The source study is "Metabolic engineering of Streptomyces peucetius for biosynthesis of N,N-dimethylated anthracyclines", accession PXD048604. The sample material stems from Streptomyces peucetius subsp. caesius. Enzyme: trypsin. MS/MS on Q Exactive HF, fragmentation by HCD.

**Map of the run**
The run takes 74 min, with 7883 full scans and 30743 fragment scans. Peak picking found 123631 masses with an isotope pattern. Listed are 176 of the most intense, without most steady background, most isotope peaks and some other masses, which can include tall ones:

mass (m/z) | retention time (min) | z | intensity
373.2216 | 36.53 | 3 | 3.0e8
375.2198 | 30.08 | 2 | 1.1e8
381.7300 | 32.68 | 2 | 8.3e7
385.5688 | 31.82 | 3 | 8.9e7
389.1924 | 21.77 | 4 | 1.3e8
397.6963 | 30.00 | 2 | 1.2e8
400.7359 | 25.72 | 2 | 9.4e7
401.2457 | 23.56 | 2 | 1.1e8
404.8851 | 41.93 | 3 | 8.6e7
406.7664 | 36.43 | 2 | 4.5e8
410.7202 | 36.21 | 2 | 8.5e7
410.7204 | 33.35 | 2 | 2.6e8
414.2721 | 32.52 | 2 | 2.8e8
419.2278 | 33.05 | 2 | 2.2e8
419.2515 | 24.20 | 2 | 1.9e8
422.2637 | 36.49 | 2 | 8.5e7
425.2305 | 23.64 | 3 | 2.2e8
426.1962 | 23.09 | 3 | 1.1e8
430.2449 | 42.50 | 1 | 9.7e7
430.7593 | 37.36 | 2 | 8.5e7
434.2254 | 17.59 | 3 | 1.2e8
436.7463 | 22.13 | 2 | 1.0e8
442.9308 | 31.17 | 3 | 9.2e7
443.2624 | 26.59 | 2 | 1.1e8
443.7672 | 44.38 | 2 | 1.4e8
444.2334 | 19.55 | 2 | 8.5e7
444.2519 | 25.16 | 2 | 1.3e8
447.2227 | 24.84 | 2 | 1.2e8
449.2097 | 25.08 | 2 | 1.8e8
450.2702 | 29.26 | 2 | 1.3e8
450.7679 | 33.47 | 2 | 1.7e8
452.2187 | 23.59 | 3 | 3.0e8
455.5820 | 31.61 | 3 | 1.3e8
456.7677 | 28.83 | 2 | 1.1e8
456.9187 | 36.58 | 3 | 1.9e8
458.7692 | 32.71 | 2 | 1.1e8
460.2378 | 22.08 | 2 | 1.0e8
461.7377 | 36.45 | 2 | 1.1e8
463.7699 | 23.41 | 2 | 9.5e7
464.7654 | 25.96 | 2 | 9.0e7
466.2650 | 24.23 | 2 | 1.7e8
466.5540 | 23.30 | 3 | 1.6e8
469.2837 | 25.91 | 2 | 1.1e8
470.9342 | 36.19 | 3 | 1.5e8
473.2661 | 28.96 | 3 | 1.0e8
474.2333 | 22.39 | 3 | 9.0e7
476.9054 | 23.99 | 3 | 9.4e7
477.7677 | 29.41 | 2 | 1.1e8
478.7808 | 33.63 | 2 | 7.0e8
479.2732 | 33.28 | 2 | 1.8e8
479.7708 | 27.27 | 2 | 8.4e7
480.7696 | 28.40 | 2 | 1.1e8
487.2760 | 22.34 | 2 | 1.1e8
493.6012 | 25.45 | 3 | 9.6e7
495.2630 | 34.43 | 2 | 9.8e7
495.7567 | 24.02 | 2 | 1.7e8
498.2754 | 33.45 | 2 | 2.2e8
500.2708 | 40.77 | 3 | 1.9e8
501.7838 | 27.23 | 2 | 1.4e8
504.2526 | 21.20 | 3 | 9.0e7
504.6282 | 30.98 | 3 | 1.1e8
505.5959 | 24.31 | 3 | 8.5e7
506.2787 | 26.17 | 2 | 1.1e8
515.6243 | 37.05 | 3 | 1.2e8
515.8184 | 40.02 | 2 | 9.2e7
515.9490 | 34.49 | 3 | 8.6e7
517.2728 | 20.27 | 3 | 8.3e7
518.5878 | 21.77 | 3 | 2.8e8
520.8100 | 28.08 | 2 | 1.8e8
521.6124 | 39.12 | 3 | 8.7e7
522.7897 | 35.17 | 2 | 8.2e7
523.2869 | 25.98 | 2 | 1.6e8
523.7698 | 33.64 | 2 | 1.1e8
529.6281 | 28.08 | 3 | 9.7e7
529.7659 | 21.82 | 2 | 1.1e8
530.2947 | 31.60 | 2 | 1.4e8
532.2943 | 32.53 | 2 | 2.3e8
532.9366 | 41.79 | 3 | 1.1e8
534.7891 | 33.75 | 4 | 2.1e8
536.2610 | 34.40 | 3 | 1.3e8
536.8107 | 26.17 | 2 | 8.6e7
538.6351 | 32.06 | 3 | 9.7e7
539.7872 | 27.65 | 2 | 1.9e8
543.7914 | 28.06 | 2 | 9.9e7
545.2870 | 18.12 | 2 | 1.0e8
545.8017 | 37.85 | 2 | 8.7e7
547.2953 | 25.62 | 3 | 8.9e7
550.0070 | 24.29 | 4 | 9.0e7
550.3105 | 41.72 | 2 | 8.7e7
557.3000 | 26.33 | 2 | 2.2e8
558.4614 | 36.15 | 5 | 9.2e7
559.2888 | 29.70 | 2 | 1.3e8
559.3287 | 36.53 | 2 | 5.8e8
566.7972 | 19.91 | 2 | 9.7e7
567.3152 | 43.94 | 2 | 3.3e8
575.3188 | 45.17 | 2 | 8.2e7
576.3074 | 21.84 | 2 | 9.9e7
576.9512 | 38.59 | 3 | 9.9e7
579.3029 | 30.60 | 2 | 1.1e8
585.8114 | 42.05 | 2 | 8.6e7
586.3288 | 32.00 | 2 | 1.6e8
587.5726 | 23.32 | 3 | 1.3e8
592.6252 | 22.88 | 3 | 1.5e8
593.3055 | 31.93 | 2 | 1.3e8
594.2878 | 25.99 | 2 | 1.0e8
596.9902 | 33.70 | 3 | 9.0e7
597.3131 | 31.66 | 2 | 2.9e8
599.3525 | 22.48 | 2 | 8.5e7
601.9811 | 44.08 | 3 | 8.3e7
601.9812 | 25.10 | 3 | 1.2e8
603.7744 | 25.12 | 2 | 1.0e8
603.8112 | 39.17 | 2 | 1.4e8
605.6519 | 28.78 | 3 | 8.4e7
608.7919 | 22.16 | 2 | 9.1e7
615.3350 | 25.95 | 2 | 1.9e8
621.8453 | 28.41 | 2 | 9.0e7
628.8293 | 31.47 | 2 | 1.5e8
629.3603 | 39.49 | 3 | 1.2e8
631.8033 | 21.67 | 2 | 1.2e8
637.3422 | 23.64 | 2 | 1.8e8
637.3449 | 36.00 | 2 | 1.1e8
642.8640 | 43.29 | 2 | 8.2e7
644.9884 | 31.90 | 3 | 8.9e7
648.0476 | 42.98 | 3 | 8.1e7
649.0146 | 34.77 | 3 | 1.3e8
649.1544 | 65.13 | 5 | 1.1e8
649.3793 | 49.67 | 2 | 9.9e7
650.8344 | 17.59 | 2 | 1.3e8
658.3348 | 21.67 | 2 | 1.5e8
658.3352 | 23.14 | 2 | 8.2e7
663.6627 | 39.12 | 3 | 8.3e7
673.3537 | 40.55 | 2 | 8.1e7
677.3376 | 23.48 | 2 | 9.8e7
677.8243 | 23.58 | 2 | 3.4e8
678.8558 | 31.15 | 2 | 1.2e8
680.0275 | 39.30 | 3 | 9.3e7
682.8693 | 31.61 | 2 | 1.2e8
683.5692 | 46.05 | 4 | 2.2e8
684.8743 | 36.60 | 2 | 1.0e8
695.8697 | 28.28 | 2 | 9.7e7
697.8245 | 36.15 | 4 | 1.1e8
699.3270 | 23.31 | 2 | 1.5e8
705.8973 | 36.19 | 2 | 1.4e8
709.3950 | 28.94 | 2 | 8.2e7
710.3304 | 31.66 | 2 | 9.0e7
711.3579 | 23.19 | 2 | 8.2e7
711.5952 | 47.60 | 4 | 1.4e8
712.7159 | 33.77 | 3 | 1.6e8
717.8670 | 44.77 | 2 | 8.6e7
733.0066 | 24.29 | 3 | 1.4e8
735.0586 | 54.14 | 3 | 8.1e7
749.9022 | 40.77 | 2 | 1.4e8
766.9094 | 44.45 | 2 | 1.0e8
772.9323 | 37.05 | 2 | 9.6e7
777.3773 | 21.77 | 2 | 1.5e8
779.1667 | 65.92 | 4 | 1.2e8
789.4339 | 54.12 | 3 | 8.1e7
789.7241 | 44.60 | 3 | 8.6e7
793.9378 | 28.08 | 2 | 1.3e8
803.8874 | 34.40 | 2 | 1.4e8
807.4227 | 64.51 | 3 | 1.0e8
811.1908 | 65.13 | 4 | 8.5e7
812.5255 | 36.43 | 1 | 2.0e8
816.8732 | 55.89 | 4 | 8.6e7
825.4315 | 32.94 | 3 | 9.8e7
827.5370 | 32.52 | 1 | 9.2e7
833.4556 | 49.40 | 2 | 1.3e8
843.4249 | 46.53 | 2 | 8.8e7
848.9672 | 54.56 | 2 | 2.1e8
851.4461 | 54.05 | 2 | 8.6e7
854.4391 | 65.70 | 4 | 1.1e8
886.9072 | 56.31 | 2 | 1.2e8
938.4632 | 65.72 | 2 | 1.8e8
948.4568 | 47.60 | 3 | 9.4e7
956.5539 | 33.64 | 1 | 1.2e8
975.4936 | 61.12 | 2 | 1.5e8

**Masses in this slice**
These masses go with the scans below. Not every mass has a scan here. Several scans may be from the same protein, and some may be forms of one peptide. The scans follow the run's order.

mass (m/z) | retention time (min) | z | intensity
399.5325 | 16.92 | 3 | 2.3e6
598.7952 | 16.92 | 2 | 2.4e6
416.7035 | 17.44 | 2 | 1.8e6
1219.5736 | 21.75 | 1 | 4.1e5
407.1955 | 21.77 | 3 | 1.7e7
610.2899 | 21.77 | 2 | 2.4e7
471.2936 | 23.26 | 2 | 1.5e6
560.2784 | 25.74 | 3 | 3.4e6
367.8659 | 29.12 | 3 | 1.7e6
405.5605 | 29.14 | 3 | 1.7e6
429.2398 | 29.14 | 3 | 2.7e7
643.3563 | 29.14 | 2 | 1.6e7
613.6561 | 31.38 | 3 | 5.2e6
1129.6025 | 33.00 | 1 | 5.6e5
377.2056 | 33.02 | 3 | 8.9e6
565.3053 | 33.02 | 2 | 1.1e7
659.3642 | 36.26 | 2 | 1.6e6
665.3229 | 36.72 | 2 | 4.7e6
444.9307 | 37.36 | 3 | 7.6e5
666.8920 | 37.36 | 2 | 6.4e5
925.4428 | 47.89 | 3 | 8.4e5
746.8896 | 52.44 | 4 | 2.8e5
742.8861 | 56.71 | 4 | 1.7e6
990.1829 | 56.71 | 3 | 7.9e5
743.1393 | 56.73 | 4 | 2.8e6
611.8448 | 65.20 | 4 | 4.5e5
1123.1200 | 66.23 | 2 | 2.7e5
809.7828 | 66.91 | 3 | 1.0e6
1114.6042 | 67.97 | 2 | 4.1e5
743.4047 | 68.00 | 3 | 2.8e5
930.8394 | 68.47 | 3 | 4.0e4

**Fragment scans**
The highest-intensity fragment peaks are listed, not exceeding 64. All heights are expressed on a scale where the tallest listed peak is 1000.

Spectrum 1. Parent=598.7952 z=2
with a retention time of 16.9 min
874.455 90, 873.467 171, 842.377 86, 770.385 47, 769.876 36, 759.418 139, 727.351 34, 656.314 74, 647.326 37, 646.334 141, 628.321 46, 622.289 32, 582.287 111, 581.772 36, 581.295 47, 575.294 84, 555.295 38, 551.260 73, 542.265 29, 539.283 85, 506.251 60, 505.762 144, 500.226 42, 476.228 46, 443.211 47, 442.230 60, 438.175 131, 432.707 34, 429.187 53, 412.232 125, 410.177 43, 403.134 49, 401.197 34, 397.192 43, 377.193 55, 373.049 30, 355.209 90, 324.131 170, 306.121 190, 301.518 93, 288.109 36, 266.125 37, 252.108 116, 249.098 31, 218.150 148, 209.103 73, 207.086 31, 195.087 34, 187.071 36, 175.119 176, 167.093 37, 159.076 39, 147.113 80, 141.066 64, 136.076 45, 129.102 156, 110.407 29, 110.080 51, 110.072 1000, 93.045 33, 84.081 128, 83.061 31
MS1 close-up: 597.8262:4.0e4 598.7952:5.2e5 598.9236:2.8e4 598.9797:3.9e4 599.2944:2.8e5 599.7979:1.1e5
Putative IDs:
1) GEHNLAYGHAK (0.99)
Annotation: y1 147.11, y2 218.15, y3 355.21, y4 412.23, y5 575.29, y6 646.33, y7 759.42, y8 873.47, y9^2 505.76, b2 187.07, b3 324.13, b4 438.18, b5 551.26, b6 622.29, b8 842.38, y1-H2O 129.10, b3-H2O 306.12, a2 159.08, a4 410.18, GH-CO internal 167.09, GH internal 195.09, HA internal 209.10, HN internal 252.11, GHA internal 266.13, AYGH internal 429.19, Imm-K-NH3 84.08, Imm-H 110.07, Imm-Y 136.08

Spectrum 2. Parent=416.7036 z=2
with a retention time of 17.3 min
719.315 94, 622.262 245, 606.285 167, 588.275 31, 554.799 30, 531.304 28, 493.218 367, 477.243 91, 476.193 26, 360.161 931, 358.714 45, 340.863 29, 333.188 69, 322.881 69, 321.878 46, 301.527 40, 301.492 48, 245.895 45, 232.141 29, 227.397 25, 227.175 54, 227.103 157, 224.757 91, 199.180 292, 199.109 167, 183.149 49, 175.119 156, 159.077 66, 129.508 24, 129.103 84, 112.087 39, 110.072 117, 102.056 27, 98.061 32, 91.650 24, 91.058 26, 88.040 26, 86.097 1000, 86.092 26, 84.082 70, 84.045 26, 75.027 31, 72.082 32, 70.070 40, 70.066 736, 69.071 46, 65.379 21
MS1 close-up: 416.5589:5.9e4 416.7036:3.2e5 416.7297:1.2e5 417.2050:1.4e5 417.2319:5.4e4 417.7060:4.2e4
Putative IDs:
1) IPEC[+57.0215]TGR (0.99)
Annotation: y1 175.12, y2 232.14, y3 333.19, y4 493.22, y5 622.26, y6 719.32, y6^2 360.16, y4-NH3 476.19, a2 183.15, TG internal 159.08, PE-CO internal 199.11, PE internal 227.10, Imm-P 70.07, Imm-E-H2O 84.05, Imm-L/I 86.10, Imm-E 102.06, Imm-R-NH3 112.09

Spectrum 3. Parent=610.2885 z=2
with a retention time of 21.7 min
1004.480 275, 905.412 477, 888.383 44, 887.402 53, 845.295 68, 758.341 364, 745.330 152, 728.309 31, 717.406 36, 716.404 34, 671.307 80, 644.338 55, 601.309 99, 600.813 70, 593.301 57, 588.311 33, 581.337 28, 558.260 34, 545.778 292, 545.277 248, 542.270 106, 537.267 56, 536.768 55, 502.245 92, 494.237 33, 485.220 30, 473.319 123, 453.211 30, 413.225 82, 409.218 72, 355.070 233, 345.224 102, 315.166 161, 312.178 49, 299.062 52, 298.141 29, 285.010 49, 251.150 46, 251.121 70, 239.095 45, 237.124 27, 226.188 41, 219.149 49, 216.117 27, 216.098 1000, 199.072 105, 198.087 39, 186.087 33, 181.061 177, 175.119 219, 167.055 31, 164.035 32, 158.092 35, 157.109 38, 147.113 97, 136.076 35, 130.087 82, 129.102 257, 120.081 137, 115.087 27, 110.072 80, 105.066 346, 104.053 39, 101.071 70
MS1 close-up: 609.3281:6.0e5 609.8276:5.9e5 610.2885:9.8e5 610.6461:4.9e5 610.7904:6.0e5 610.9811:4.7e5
Putative IDs:
1) SQVFSEETHR (0.99)
Annotation: y1 175.12, y2 312.18, y3 413.23, y4 542.27, y5 671.31, y6 758.34, y7 905.41, y7^2 453.21, y8 1004.48, b2 216.10, b3 315.17, y1-H2O 157.11, y1-NH3 158.09, y7-H2O 887.40, y7-NH3 888.38, y9-NH3^2 558.26, b2-H2O 198.09, b2-NH3 199.07, b3-NH3 298.14, Imm-Q 101.07, Imm-H 110.07, Imm-F 120.08

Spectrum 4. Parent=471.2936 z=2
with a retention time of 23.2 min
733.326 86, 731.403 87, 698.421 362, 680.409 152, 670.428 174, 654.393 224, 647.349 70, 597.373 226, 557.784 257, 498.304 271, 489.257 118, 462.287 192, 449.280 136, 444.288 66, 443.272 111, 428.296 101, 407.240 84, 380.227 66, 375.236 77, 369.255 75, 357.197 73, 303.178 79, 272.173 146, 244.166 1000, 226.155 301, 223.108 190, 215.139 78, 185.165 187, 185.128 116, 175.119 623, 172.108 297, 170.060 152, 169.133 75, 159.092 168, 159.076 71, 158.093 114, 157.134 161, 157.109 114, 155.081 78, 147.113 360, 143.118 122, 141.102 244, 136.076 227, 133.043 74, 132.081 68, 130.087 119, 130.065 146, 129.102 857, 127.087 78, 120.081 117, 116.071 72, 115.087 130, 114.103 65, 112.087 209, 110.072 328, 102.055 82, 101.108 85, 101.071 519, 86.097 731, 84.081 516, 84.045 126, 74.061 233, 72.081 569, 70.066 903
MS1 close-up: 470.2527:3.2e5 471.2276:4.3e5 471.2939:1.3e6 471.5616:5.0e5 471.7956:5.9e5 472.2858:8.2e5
Putative IDs:
1) RVLEVTPK (0.99)
Annotation: y1 147.11, y2 244.17, b4 498.30, b5 597.37, b6 698.42, y1-H2O 129.10, y1-NH3 130.09, y2-H2O 226.16, b6-H2O 680.41, a6 670.43, p-H2O^2 462.29, Imm-P 70.07, Imm-V 72.08, Imm-T 74.06, Imm-E-H2O 84.05, Imm-K-NH3 84.08, Imm-L/I 86.10, Imm-K 101.11, Imm-E 102.06, Imm-R-NH3 112.09

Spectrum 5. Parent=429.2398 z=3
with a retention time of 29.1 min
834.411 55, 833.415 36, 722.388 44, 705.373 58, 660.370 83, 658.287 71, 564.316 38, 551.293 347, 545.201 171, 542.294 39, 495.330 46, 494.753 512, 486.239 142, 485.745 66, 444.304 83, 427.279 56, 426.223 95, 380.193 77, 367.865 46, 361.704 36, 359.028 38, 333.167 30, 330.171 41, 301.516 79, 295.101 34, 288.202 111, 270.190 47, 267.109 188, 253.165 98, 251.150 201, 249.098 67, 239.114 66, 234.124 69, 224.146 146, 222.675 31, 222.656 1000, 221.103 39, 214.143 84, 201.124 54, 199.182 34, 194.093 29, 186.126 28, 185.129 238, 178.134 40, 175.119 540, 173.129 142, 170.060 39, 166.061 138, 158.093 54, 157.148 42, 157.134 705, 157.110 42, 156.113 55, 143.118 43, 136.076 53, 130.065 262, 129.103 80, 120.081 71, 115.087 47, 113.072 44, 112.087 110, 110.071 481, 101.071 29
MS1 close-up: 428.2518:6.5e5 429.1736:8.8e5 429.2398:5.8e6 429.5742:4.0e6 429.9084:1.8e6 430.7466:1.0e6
Putative IDs:
1) AIIHEYDLRR (0.99)
Annotation: y1 175.12, y3 444.30, y3^2 222.66, y5 722.39, y5^2 361.70, y6^2 426.22, y7^2 494.75, y7^3 330.17, y8^2 551.29, y8^3 367.87, b2 185.13, b5 564.32, y1-H2O 157.11, y1-NH3 158.09, y3-NH3 427.28, y3-NH3^2 214.14, y5-NH3 705.37, y6-NH3 834.41, y7-H2O^2 485.75, y7-NH3^2 486.24, a2 157.13, HE-CO internal 239.11, HE-H2O internal 249.10, IH internal 251.15, HE internal 267.11, IHE internal 380.19, HEYD internal 545.20, Imm-H 110.07, Imm-R-NH3 112.09, Imm-Y 136.08

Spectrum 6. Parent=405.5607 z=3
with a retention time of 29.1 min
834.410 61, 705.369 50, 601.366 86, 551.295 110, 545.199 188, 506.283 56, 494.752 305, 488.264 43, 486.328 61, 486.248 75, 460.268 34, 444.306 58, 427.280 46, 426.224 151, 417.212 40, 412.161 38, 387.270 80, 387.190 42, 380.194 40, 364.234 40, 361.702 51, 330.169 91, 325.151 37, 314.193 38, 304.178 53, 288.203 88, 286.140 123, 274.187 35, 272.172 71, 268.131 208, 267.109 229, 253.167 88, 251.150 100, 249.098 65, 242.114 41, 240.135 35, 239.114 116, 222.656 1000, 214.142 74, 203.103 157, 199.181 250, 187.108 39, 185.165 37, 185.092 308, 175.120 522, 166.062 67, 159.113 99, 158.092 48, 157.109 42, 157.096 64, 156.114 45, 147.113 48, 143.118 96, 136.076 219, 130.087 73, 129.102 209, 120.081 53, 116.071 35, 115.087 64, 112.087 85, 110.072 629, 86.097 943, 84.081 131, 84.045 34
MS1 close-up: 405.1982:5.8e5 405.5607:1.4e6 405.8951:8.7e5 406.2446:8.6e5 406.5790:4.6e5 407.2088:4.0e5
Compared with scan 5, this peptide measures about 71.04 Da lighter. The two peak together, so the shorter may have broken off the longer in the ion source. Recurring here: scan 5's y1, y3, y3^2, y5^2, y6^2, y7^2, y7^3 and y8^2.
Putative IDs:
1) IIHEYDLRR (0.99)
Annotation: y1 175.12, y3 444.31, y3^2 222.66, y5^2 361.70, y6^2 426.22, y7^2 494.75, y7^3 330.17, y8^2 551.30, b3 364.23, y1-H2O 157.11, y1-NH3 158.09, y2-NH3 314.19, y3-NH3 427.28, y3-NH3^2 214.14, y5-NH3 705.37, y6-NH3 834.41, a2 199.18, HE-CO internal 239.11, HE-H2O internal 249.10, IH internal 251.15, HE internal 267.11, IHE internal 380.19, HEYD internal 545.20, Imm-E-H2O 84.05, Imm-L/I 86.10, Imm-H 110.07, Imm-R-NH3 112.09, Imm-Y 136.08

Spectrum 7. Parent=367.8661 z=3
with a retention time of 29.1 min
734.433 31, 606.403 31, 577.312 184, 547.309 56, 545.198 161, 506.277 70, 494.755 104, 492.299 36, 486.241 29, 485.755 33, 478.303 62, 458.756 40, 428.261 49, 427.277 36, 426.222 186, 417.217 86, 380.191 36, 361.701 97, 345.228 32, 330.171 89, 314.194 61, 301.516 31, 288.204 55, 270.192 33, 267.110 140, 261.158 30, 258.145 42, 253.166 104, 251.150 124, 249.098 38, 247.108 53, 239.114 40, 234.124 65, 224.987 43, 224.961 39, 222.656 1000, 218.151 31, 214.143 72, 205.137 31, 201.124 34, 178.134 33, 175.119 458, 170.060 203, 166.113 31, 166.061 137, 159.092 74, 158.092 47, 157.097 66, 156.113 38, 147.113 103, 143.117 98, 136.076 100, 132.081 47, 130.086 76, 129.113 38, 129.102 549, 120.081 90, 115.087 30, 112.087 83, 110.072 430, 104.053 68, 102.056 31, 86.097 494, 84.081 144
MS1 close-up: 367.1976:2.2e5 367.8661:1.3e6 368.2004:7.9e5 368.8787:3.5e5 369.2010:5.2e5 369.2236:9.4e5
Against scan 6, this peptide measures about 113.08 Da lighter. The two peak together, so the shorter may have broken off the longer in the ion source. Recurring here: scan 6's y1, y3^2, y5^2, y6^2, y7^2 and y7^3. Moved by the same mass: that scan's b3 to 251.15 (b2 here).
Putative IDs:
1) IHEYDLRR (0.99)
Annotation: y1 175.12, y2^2 166.11, y3^2 222.66, y5^2 361.70, y6^2 426.22, y7^2 494.76, y7^3 330.17, b2 251.15, b3 380.19, y1-NH3 158.09, y2-NH3 314.19, y3-NH3 427.28, y3-NH3^2 214.14, y6-H2O^2 417.22, y7-NH3^2 486.24, HE-CO internal 239.11, HE-H2O internal 249.10, HE internal 267.11, LR internal 270.19, HEYD internal 545.20, Imm-L/I 86.10, Imm-E 102.06, Imm-H 110.07, Imm-R-NH3 112.09, Imm-R 129.11, Imm-Y 136.08

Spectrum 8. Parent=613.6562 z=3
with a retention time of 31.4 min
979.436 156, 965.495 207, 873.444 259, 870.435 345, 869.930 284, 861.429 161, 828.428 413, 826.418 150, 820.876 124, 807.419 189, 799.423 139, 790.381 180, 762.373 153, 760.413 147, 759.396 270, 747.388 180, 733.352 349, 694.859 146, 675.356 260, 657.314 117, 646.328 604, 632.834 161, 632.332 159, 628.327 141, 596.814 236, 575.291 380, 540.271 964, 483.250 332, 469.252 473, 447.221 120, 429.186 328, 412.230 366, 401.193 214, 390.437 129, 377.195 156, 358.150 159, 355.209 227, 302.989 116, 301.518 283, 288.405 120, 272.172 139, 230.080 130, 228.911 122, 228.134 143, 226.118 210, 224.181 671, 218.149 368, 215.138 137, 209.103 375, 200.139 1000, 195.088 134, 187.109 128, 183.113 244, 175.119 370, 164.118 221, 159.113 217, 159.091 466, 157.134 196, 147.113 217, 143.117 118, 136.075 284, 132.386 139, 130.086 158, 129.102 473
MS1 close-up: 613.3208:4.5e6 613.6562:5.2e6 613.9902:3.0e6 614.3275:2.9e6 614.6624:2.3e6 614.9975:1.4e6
Putative IDs:
1) VSWLRGEHNLAYGHAK with an M+1 precursor (0.99)
Annotation: y1 147.11, y2 218.15, y3 355.21, y4 412.23, y5 575.29, y6 646.33, y8 873.44, y14^2 826.42, y15^2 869.93, b2 187.11, b7 828.43, b8 965.50, b8^2 483.25, b9^2 540.27, b10^2 596.81, b11^2 632.33, y1-H2O 129.10, y1-NH3 130.09, y2-H2O 200.14, y15-NH3^2 861.43, a2 159.11, YGH internal 358.15, AYGH internal 429.19, Imm-Y 136.08, Imm-W 159.09, b11^2 M+1 632.83, y15^2 M+1 870.44

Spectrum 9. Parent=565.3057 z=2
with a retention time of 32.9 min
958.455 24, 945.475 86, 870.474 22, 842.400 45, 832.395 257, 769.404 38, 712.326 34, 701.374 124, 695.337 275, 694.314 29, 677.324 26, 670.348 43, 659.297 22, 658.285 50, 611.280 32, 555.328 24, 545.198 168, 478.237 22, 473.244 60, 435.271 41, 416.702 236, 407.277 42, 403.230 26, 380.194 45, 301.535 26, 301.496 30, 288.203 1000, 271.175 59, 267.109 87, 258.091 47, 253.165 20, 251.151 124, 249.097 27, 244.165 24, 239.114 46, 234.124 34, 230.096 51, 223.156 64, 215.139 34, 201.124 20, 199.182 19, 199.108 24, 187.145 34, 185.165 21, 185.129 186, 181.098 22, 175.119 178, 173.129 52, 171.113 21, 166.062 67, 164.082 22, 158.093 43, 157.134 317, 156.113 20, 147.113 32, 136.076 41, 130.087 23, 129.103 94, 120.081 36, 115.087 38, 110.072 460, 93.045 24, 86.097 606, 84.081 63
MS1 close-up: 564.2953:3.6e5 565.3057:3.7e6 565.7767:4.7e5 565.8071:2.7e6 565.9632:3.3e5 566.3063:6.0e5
Compared with scan 5, the neutral mass is about 156.10 Da lighter. The peaks in common include that scan's b2 and y1. Moved by the same mass, divided by the ion's charge: scan 5's y3 to 288.20 (y2 here), y7^2 to 416.70 (y6^2 here), y8^2 to 473.24 (y7^2 here).
Putative IDs:
1) AIIHEYDLR (0.99)
Annotation: y1 175.12, y2 288.20, y3 403.23, y5 695.34, y6 832.40, y6^2 416.70, y7 945.48, y7^2 473.24, b2 185.13, b4 435.27, b7 842.40, y1-NH3 158.09, y2-NH3 271.18, y5-H2O 677.32, a2 157.13, a4 407.28, IH-CO internal 223.16, HE-CO internal 239.11, HE-H2O internal 249.10, IH internal 251.15, HE internal 267.11, IHE internal 380.19, HEYD internal 545.20, Imm-L/I 86.10, Imm-H 110.07, Imm-Y 136.08

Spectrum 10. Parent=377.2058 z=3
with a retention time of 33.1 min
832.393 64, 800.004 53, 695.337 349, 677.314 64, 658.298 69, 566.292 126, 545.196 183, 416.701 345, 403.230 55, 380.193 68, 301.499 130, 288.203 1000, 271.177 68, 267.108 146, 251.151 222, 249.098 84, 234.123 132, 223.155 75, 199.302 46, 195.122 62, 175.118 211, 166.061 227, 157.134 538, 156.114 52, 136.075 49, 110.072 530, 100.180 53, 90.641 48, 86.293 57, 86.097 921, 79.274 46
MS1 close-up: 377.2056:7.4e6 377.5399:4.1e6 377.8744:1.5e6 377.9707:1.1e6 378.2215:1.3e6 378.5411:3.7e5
The same neutral mass as scan 9, at another charge and at about the same time. Recurring here: that scan's y1, y2, y3, y5, y6 and y6^2.
Putative IDs:
1) AIIHEYDLR (0.99)
Annotation: y1 175.12, y2 288.20, y3 403.23, y4 566.29, y5 695.34, y6 832.39, y6^2 416.70, y2-NH3 271.18, a2 157.13, IH-CO internal 223.16, HE-H2O internal 249.10, IH internal 251.15, HE internal 267.11, IHE internal 380.19, HEYD internal 545.20, Imm-L/I 86.10, Imm-H 110.07, Imm-Y 136.08

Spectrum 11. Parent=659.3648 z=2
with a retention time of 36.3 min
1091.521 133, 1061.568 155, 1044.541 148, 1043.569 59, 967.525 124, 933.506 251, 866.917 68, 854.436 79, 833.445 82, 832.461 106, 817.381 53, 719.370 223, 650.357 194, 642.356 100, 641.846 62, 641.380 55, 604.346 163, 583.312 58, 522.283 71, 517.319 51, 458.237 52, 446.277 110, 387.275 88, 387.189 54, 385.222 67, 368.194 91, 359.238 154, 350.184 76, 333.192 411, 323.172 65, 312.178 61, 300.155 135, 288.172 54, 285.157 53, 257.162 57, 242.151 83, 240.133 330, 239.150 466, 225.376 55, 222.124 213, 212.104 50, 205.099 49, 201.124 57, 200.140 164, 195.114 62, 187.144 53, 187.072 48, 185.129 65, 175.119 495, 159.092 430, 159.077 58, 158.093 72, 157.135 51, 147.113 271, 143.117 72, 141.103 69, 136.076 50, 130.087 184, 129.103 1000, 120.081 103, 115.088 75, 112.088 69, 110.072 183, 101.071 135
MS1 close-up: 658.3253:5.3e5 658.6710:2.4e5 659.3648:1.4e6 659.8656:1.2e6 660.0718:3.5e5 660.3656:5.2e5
Putative IDs:
1) QKQTLDSALWK (0.99)
Annotation: y1 147.11, y2 333.19, y3 446.28, y4 517.32, y5 604.35, y6 719.37, y7 832.46, y8 933.51, y9 1061.57, b2 257.16, b3 385.22, y1-H2O 129.10, y1-NH3 130.09, y9-H2O 1043.57, y9-NH3 1044.54, y9-H2O^2 522.28, b2-H2O 239.15, b2-NH3 240.13, b3-NH3 368.19, b8-H2O 854.44, b9-H2O 967.53, a1 101.07, p-H2O^2 650.36, AL-CO internal 157.14, SA internal 159.08, AL internal 185.13, LDSA internal 387.19, Imm-W 159.09

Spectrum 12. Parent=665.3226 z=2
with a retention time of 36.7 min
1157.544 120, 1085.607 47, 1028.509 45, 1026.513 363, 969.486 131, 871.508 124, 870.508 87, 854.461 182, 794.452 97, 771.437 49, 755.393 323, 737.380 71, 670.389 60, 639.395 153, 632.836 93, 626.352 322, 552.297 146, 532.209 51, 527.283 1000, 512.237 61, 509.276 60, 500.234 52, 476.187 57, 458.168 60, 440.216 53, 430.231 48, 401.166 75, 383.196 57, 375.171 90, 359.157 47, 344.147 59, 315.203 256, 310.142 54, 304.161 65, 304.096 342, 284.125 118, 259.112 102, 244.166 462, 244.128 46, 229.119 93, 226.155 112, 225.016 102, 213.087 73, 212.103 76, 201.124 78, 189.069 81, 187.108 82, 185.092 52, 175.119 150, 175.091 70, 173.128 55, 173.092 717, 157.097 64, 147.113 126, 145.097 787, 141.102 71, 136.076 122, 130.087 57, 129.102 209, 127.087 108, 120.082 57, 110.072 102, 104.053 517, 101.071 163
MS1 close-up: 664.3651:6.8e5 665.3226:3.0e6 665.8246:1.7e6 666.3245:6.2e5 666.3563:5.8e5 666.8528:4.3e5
Putative IDs:
1) TAMGDVEVPDAPK (0.99)
Annotation: y1 147.11, y2 244.17, y3 315.20, y4 430.23, y5 527.28, y6 626.35, y7 755.39, y8 854.46, y9 969.49, y10 1026.51, y11 1157.54, b2 173.09, b5 476.19, y1-H2O 129.10, y1-NH3 130.09, y2-H2O 226.16, y5-H2O 509.28, y7-H2O 737.38, b5-H2O 458.17, a2 145.10, PD-CO internal 185.09, MG internal 189.07, VE-CO internal 201.12, PD internal 213.09, VE internal 229.12, PDA internal 284.13, MGD internal 304.10, DVE internal 344.15, GDVE internal 401.17, Imm-M 104.05

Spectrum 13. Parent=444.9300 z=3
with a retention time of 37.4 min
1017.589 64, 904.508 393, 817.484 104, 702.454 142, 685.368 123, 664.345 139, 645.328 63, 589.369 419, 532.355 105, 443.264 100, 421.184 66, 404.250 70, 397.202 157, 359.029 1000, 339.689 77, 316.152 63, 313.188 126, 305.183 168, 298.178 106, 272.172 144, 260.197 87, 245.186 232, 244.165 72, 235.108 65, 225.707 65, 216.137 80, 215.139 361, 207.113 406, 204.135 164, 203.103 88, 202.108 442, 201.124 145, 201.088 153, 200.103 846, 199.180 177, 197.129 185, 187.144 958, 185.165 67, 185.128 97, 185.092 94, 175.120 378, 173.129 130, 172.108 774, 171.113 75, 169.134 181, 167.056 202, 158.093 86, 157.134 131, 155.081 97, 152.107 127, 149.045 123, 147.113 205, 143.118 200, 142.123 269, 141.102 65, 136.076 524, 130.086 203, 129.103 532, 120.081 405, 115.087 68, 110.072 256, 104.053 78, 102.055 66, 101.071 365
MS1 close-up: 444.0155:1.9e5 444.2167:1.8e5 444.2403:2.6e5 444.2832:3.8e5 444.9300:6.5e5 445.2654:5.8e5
Putative IDs:
1) LTTLSDLGGSKLK (0.99)
Annotation: y1 147.11, y2 260.20, y5 532.36, y6 589.37, y7 702.45, y8 817.48, y9 904.51, y10 1017.59, b2 215.14, y1-H2O 129.10, y1-NH3 130.09, b2-H2O 197.13, b3-H2O 298.18, a2 187.14, LSD internal 316.15

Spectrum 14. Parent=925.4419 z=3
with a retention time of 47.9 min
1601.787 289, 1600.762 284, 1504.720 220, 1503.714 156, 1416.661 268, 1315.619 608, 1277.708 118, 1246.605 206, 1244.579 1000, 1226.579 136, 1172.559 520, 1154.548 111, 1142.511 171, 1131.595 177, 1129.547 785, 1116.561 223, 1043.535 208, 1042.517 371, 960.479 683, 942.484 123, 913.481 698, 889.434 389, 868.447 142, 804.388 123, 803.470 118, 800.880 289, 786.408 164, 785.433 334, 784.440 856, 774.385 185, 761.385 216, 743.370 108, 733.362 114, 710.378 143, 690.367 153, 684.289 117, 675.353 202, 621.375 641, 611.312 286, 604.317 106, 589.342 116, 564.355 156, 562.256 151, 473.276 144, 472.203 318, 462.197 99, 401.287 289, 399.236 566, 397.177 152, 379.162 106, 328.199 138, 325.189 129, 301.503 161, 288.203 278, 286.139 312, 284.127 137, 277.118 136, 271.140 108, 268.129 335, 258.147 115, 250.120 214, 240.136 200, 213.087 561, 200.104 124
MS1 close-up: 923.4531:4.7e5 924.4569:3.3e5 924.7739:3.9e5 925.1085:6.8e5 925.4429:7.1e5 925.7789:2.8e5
Putative IDs:
1) GVEFEKAGAAPDPSTADSEEYGYILR with an M+2 precursor (0.99)
Annotation: y2 288.20, y3 401.29, y4 564.36, y5 621.38, y6 784.44, y7 913.48, y8 1042.52, y9 1129.55, y10 1244.58, y11 1315.62, y12 1416.66, y13 1503.71, y14 1600.76, y14^2 800.88, b3 286.14, b5 562.26, b7 761.39, b9 889.43, b10 960.48, b12 1172.56, y10-H2O 1226.58, b3-H2O 268.13, b7-H2O 743.37, b10-H2O 942.48, b12-H2O 1154.55, a3 258.15, AGA internal 200.10, PD internal 213.09, AAP internal 240.14, AGAA internal 271.14, EF internal 277.12, APD internal 284.13, KAGA internal 328.20, PSTAD internal 472.20, y13 M+1 1504.72

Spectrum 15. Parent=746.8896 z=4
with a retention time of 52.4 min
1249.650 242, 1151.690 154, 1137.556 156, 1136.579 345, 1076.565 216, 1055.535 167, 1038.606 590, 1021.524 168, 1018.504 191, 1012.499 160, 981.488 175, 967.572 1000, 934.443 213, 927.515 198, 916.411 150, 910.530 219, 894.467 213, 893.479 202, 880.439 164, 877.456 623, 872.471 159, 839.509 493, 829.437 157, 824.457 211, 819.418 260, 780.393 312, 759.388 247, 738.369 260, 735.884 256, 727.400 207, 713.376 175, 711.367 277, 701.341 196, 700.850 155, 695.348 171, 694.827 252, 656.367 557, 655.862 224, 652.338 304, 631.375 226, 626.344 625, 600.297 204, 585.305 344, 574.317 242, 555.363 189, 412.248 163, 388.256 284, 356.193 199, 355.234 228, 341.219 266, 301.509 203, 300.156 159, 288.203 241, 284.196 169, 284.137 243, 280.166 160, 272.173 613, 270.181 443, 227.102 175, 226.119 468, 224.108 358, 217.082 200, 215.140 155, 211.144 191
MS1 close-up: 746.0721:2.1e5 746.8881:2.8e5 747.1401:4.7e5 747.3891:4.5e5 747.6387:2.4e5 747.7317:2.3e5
Putative IDs:
1) IAPTVM[+15.9949]TETTGLPWKENFQLHADALGK (0.60)
Annotation: y4 388.26, y6 574.32, y7 711.37, y7^2 356.19, y8 824.46, y13^2 735.88, y15^2 877.46, y15^3 585.31, y25^4 700.85, b20^2 1137.56

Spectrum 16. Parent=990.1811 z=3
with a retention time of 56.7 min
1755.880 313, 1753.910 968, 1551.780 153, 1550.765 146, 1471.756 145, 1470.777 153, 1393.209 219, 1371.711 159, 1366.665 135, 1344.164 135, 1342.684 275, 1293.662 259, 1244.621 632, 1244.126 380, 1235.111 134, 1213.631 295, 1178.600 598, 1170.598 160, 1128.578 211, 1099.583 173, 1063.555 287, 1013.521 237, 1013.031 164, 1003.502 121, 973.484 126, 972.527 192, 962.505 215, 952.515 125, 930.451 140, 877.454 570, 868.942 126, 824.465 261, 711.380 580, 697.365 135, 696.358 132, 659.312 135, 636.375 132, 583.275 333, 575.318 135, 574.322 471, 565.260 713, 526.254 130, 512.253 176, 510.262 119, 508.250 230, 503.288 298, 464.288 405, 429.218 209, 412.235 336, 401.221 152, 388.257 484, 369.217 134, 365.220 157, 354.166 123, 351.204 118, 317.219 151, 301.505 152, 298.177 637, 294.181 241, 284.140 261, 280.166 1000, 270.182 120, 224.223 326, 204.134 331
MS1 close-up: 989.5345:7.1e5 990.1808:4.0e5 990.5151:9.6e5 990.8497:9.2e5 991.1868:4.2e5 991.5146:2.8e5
Putative IDs:
1) IAPTVMTETTGLPWKENFQLHADALGK (0.99)
Annotation: y2 204.13, y3 317.22, y4 388.26, y5 503.29, y6 574.32, y7 711.38, y8 824.47, y9 952.52, y10 1099.58, y11 1213.63, y12 1342.68, y13 1470.78, y15 1753.91, y15^2 877.45, y17^2 962.51, y18^2 1013.03, y19^2 1063.56, y21^2 1178.60, y22^2 1244.13, y23^2 1293.66, y24^2 1344.16, b16 1755.88, y15-NH3^2 868.94, y22-H2O^2 1235.11, b4-H2O 365.22, b5-H2O 464.29, PTV-H2O internal 280.17, PW internal 284.14, PTV internal 298.18, APTV internal 369.22, PWK internal 412.24, PTVM internal 429.22, PTVMTE internal 659.31, y22^2 M+1 1244.62

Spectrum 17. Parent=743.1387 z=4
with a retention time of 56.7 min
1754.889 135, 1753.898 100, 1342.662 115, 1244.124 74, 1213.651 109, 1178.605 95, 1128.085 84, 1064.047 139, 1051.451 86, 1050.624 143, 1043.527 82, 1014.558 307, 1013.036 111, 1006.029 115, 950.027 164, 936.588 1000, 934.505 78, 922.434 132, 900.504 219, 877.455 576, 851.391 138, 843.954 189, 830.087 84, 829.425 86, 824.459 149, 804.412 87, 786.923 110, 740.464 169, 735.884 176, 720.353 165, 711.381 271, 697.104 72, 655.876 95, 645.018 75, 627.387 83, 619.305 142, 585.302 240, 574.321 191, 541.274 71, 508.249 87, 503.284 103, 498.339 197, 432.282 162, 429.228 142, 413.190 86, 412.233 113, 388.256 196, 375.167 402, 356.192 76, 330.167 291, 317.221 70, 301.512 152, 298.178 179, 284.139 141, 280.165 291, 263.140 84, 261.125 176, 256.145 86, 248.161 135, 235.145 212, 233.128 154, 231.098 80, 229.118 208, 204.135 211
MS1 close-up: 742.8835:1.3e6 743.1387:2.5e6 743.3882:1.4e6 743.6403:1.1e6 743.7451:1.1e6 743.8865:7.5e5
Putative IDs:
1) IAPTVMTETTGLPWKENFQLHADALGK with an M+1 precursor (0.99)
Annotation: y2 204.14, y3 317.22, y4 388.26, y5 503.28, y6 574.32, y7 711.38, y7^2 356.19, y8 824.46, y11 1213.65, y12 1342.66, y13^2 735.88, y15 1753.90, y15^2 877.46, y15^3 585.30, y18^2 1013.04, y20^2 1128.09, y21^2 1178.61, y22^2 1244.12, y9-H2O 934.51, b19-H2O^2 1064.05, PTV-H2O internal 280.17, PTV internal 298.18, PWK internal 412.23, y15 M+1 1754.89

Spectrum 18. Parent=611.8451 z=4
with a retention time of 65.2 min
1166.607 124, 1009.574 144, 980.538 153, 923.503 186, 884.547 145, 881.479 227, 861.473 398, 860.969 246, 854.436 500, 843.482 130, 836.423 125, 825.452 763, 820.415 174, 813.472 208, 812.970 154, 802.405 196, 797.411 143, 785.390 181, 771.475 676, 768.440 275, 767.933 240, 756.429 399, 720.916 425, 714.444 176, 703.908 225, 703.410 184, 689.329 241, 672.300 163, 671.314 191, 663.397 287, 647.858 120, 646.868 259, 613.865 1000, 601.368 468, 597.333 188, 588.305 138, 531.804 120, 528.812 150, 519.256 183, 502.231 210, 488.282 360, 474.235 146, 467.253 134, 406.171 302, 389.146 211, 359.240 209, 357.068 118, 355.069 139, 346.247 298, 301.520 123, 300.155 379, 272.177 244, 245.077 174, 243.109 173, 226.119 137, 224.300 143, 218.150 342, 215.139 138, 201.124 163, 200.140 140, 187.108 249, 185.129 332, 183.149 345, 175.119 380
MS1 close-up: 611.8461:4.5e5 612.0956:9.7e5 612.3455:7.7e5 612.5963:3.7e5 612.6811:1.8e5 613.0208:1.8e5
Putative IDs:
1) QNYISTILADVGLGRPAITDKAK (0.99)
Annotation: y2 218.15, y3 346.25, y8 843.48, y10^2 528.81, y12^2 613.87, y13^2 663.40, y14^2 720.92, y15^2 756.43, y16^2 812.97, b2 243.11, b3 406.17, b4 519.26, b7 820.42, y2-H2O 200.14, y2-NH3 201.12, b3-NH3 389.15, b4-NH3 502.23, b6-H2O 689.33, b7-H2O 802.41, LAD internal 300.16, y16^2 M+1 813.47

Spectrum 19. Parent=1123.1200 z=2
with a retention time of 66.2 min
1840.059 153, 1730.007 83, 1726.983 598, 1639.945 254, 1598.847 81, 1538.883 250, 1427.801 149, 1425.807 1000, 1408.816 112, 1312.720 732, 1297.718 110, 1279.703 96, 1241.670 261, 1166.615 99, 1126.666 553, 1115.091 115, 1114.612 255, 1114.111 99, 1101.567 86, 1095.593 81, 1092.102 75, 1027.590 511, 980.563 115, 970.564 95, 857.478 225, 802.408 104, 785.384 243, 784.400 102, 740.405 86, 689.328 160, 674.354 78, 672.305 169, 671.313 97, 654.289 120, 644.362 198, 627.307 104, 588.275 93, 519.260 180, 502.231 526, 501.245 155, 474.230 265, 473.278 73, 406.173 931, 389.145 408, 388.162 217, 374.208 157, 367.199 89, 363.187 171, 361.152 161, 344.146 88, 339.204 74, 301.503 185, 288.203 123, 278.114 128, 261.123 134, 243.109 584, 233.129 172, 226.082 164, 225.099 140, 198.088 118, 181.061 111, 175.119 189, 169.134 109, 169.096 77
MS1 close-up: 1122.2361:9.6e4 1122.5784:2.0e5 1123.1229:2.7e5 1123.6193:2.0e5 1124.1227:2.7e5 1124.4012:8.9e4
Against scan 18, this peptide measures about 199.13 Da lighter. The peaks in common include that scan's b2, b3 and b4. Shifted by that mass: that scan's y8 to 644.36 (y6 here).
Putative IDs:
1) QNYISTILADVGLGRPAITDK (0.99)
Annotation: y3 363.19, y6 644.36, y8 857.48, y9 970.56, y10 1027.59, y11 1126.67, y12 1241.67, y13 1312.72, y14 1425.81, y15 1538.88, y16 1639.95, y17 1726.98, y18 1840.06, b2 243.11, b3 406.17, b4 519.26, b2-H2O 225.10, b2-NH3 226.08, b3-H2O 388.16, b3-NH3 389.15, b4-H2O 501.25, b4-NH3 502.23, b5-H2O 588.28, b6-H2O 689.33, b7-H2O 802.41, b10-H2O 1101.57, p-H2O^2 1114.11, p-NH3^2 1114.61, PA internal 169.10, NY internal 278.11

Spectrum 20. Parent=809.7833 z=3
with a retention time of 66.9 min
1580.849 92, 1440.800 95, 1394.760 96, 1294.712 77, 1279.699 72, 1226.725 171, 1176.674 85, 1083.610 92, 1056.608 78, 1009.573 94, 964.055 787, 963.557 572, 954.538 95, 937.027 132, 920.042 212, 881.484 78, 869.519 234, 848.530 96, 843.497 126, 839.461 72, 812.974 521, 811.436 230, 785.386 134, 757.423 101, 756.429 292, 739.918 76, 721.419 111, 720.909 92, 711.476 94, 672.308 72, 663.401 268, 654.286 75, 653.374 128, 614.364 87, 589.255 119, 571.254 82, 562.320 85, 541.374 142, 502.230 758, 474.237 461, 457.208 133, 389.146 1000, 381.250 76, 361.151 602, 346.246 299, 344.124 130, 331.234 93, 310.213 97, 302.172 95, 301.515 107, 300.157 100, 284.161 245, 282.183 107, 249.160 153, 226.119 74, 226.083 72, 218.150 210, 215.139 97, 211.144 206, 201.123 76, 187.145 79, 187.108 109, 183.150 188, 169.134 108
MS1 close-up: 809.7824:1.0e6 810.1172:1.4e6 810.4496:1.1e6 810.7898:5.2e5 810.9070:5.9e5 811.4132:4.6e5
Compared with scan 18, the neutral mass is about 17.02 Da lighter. The peaks in common include that scan's y2, y3, y8, y13^2, y14^2, y15^2 and y16^2. Shifted by that mass: that scan's b2 to 226.08, b3 to 389.15, b4 to 502.23.
Putative IDs:
1) [-17.0265]-QNYISTILADVGLGRPAITDKAK (0.99)
Annotation: y2 218.15, y3 346.25, y5 562.32, y8 843.50, y10 1056.61, y12 1226.73, y13^2 663.40, y14^2 720.91, y15^2 756.43, y16^2 812.97, y17^2 869.52, y18^2 920.04, y19^2 963.56, b2 226.08, b3 389.15, b4 502.23, b5 589.26, y2-NH3 201.12, b5-H2O 571.25, b6-H2O 672.31, b7-H2O 785.39, a3 361.15, a4 474.24, TI-CO internal 187.15, TI internal 215.14, PAI internal 282.18, IST-H2O internal 284.16, LAD internal 300.16, IST internal 302.17, y19^2 M+1 964.06

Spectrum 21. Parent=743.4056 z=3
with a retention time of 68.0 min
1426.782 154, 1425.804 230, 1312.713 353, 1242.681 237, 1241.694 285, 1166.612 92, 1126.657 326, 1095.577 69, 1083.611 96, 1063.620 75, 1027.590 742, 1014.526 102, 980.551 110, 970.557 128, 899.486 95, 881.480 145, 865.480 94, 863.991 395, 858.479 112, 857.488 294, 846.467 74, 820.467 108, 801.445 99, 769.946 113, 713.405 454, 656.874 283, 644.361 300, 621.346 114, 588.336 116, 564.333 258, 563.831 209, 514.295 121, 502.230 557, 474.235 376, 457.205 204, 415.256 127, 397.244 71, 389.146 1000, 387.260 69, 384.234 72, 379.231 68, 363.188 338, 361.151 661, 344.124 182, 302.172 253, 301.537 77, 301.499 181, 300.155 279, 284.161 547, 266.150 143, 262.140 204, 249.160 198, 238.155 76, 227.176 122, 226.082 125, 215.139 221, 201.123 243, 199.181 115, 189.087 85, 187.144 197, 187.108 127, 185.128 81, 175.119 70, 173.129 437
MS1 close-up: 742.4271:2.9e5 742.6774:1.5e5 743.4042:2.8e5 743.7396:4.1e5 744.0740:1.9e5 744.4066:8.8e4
Relative to scan 19, this peptide measures about 17.03 Da lighter. Shared peaks include scan 19's y6, y8, y9, y10, y11, y12, y13 and y14. Shifted by that mass: that scan's b2 to 226.08, b3 to 389.15, b4 to 502.23.
Putative IDs:
1) [-17.0265]-QNYISTILADVGLGRPAITDK (0.99)
Annotation: y2 262.14, y3 363.19, y6 644.36, y8 857.49, y9 970.56, y10 1027.59, y10^2 514.30, y11 1126.66, y11^2 563.83, y12 1241.69, y12^2 621.35, y13 1312.71, y13^2 656.87, y14 1425.80, y14^2 713.41, y15^2 769.95, y16^2 820.47, y17^2 863.99, b2 226.08, b3 389.15, b4 502.23, a3 361.15, a4 474.24, IS-CO internal 173.13, LA internal 185.13, TI-CO internal 187.14, ST internal 189.09, IL-CO internal 199.18, IS internal 201.12, TI internal 215.14, IL internal 227.18, IST-H2O internal 284.16, LAD internal 300.16, IST internal 302.17, GLGR internal 384.23, ISTI internal 415.26, y11^2 M+1 564.33

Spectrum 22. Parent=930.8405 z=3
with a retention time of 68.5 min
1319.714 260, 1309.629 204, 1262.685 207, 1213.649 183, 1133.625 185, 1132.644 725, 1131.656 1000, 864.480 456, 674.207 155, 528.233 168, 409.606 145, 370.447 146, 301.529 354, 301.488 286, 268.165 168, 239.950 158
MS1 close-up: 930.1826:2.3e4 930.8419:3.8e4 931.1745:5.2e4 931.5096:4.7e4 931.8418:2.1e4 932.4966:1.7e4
Putative IDs:
1) VDAGNAPLSTYLGVLGMPGLTAYAGLLR (0.60)
Annotation: y8 864.48, y11 1131.66, y12 1262.69, y13 1319.71, b6 528.23, PGL internal 268.17

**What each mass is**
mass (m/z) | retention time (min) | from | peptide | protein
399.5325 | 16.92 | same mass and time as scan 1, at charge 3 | GEHNLAYGHAK | DUF4287 domain-containing protein (A0ABY6I9V4)
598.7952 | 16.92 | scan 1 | GEHNLAYGHAK | DUF4287 domain-containing protein (A0ABY6I9V4)
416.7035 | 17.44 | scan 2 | IPEC[+57.0215]TGR | DUF4287 domain-containing protein (A0ABY6I9V4)
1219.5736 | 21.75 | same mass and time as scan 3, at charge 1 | SQVFSEETHR | DUF4287 domain-containing protein (A0ABY6I9V4)
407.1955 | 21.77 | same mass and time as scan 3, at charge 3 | SQVFSEETHR | DUF4287 domain-containing protein (A0ABY6I9V4)
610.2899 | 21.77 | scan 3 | SQVFSEETHR | DUF4287 domain-containing protein (A0ABY6I9V4)
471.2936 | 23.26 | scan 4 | RVLEVTPK | -
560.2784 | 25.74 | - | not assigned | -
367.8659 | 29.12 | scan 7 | IHEYDLRR | DUF4287 domain-containing protein (A0ABY6I9V4)
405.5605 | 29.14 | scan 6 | IIHEYDLRR | DUF4287 domain-containing protein (A0ABY6I9V4)
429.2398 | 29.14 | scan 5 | AIIHEYDLRR | DUF4287 domain-containing protein (A0ABY6I9V4)
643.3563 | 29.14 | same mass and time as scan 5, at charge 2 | AIIHEYDLRR | DUF4287 domain-containing protein (A0ABY6I9V4)
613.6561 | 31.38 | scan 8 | VSWLRGEHNLAYGHAK with an M+1 precursor | DUF4287 domain-containing protein (A0ABY6I9V4)
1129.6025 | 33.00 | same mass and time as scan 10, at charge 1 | AIIHEYDLR | DUF4287 domain-containing protein (A0ABY6I9V4)
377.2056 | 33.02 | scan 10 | AIIHEYDLR | DUF4287 domain-containing protein (A0ABY6I9V4)
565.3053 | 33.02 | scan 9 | AIIHEYDLR | DUF4287 domain-containing protein (A0ABY6I9V4)
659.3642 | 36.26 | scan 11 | QKQTLDSALWK | Iron-siderophore ABC transporter substrate-binding protein (A0ABY6I7G3)
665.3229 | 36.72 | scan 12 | TAMGDVEVPDAPK | Iron-siderophore ABC transporter substrate-binding protein (A0ABY6I7G3)
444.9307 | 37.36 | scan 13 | LTTLSDLGGSKLK | -
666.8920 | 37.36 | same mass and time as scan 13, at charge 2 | LTTLSDLGGSKLK | -
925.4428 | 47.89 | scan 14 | GVEFEKAGAAPDPSTADSEEYGYILR with an M+2 precursor | -
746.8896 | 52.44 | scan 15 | IAPTVM[+15.9949]TETTGLPWKENFQLHADALGK (uncertain) | Iron-siderophore ABC transporter substrate-binding protein (A0ABY6I7G3), if the peptide is right
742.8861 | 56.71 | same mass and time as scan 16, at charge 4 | IAPTVMTETTGLPWKENFQLHADALGK | Iron-siderophore ABC transporter substrate-binding protein (A0ABY6I7G3)
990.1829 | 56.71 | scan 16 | IAPTVMTETTGLPWKENFQLHADALGK | Iron-siderophore ABC transporter substrate-binding protein (A0ABY6I7G3)
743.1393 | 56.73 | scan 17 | IAPTVMTETTGLPWKENFQLHADALGK with an M+1 precursor | Iron-siderophore ABC transporter substrate-binding protein (A0ABY6I7G3)
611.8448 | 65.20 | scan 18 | QNYISTILADVGLGRPAITDKAK | Iron-siderophore ABC transporter substrate-binding protein (A0ABY6I7G3)
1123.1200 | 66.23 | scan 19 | QNYISTILADVGLGRPAITDK | Iron-siderophore ABC transporter substrate-binding protein (A0ABY6I7G3)
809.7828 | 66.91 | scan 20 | [-17.0265]-QNYISTILADVGLGRPAITDKAK | Iron-siderophore ABC transporter substrate-binding protein (A0ABY6I7G3)
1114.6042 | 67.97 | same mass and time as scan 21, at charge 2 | [-17.0265]-QNYISTILADVGLGRPAITDK | Iron-siderophore ABC transporter substrate-binding protein (A0ABY6I7G3)
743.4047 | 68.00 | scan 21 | [-17.0265]-QNYISTILADVGLGRPAITDK | Iron-siderophore ABC transporter substrate-binding protein (A0ABY6I7G3)
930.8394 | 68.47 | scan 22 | VDAGNAPLSTYLGVLGMPGLTAYAGLLR (uncertain) | -

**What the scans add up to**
- Scans 1, 2, 3, 5, 6, 7, 8, 9 and 10: 8 peptides of DUF4287 domain-containing protein (OGH68_14180, A0ABY6I9V4). These scans cover residues 2-11, 17-23 and 45-70 of its 76 residues.
- Scans 11, 12, 16, 17, 18, 19, 20 and 21: 5 peptides of Iron-siderophore ABC transporter substrate-binding protein (OGH68_16215, A0ABY6I7G3). These scans cover residues 48-60, 143-169, 219-241 and 274-284 of its 324 residues. Scan 15 may belong here too.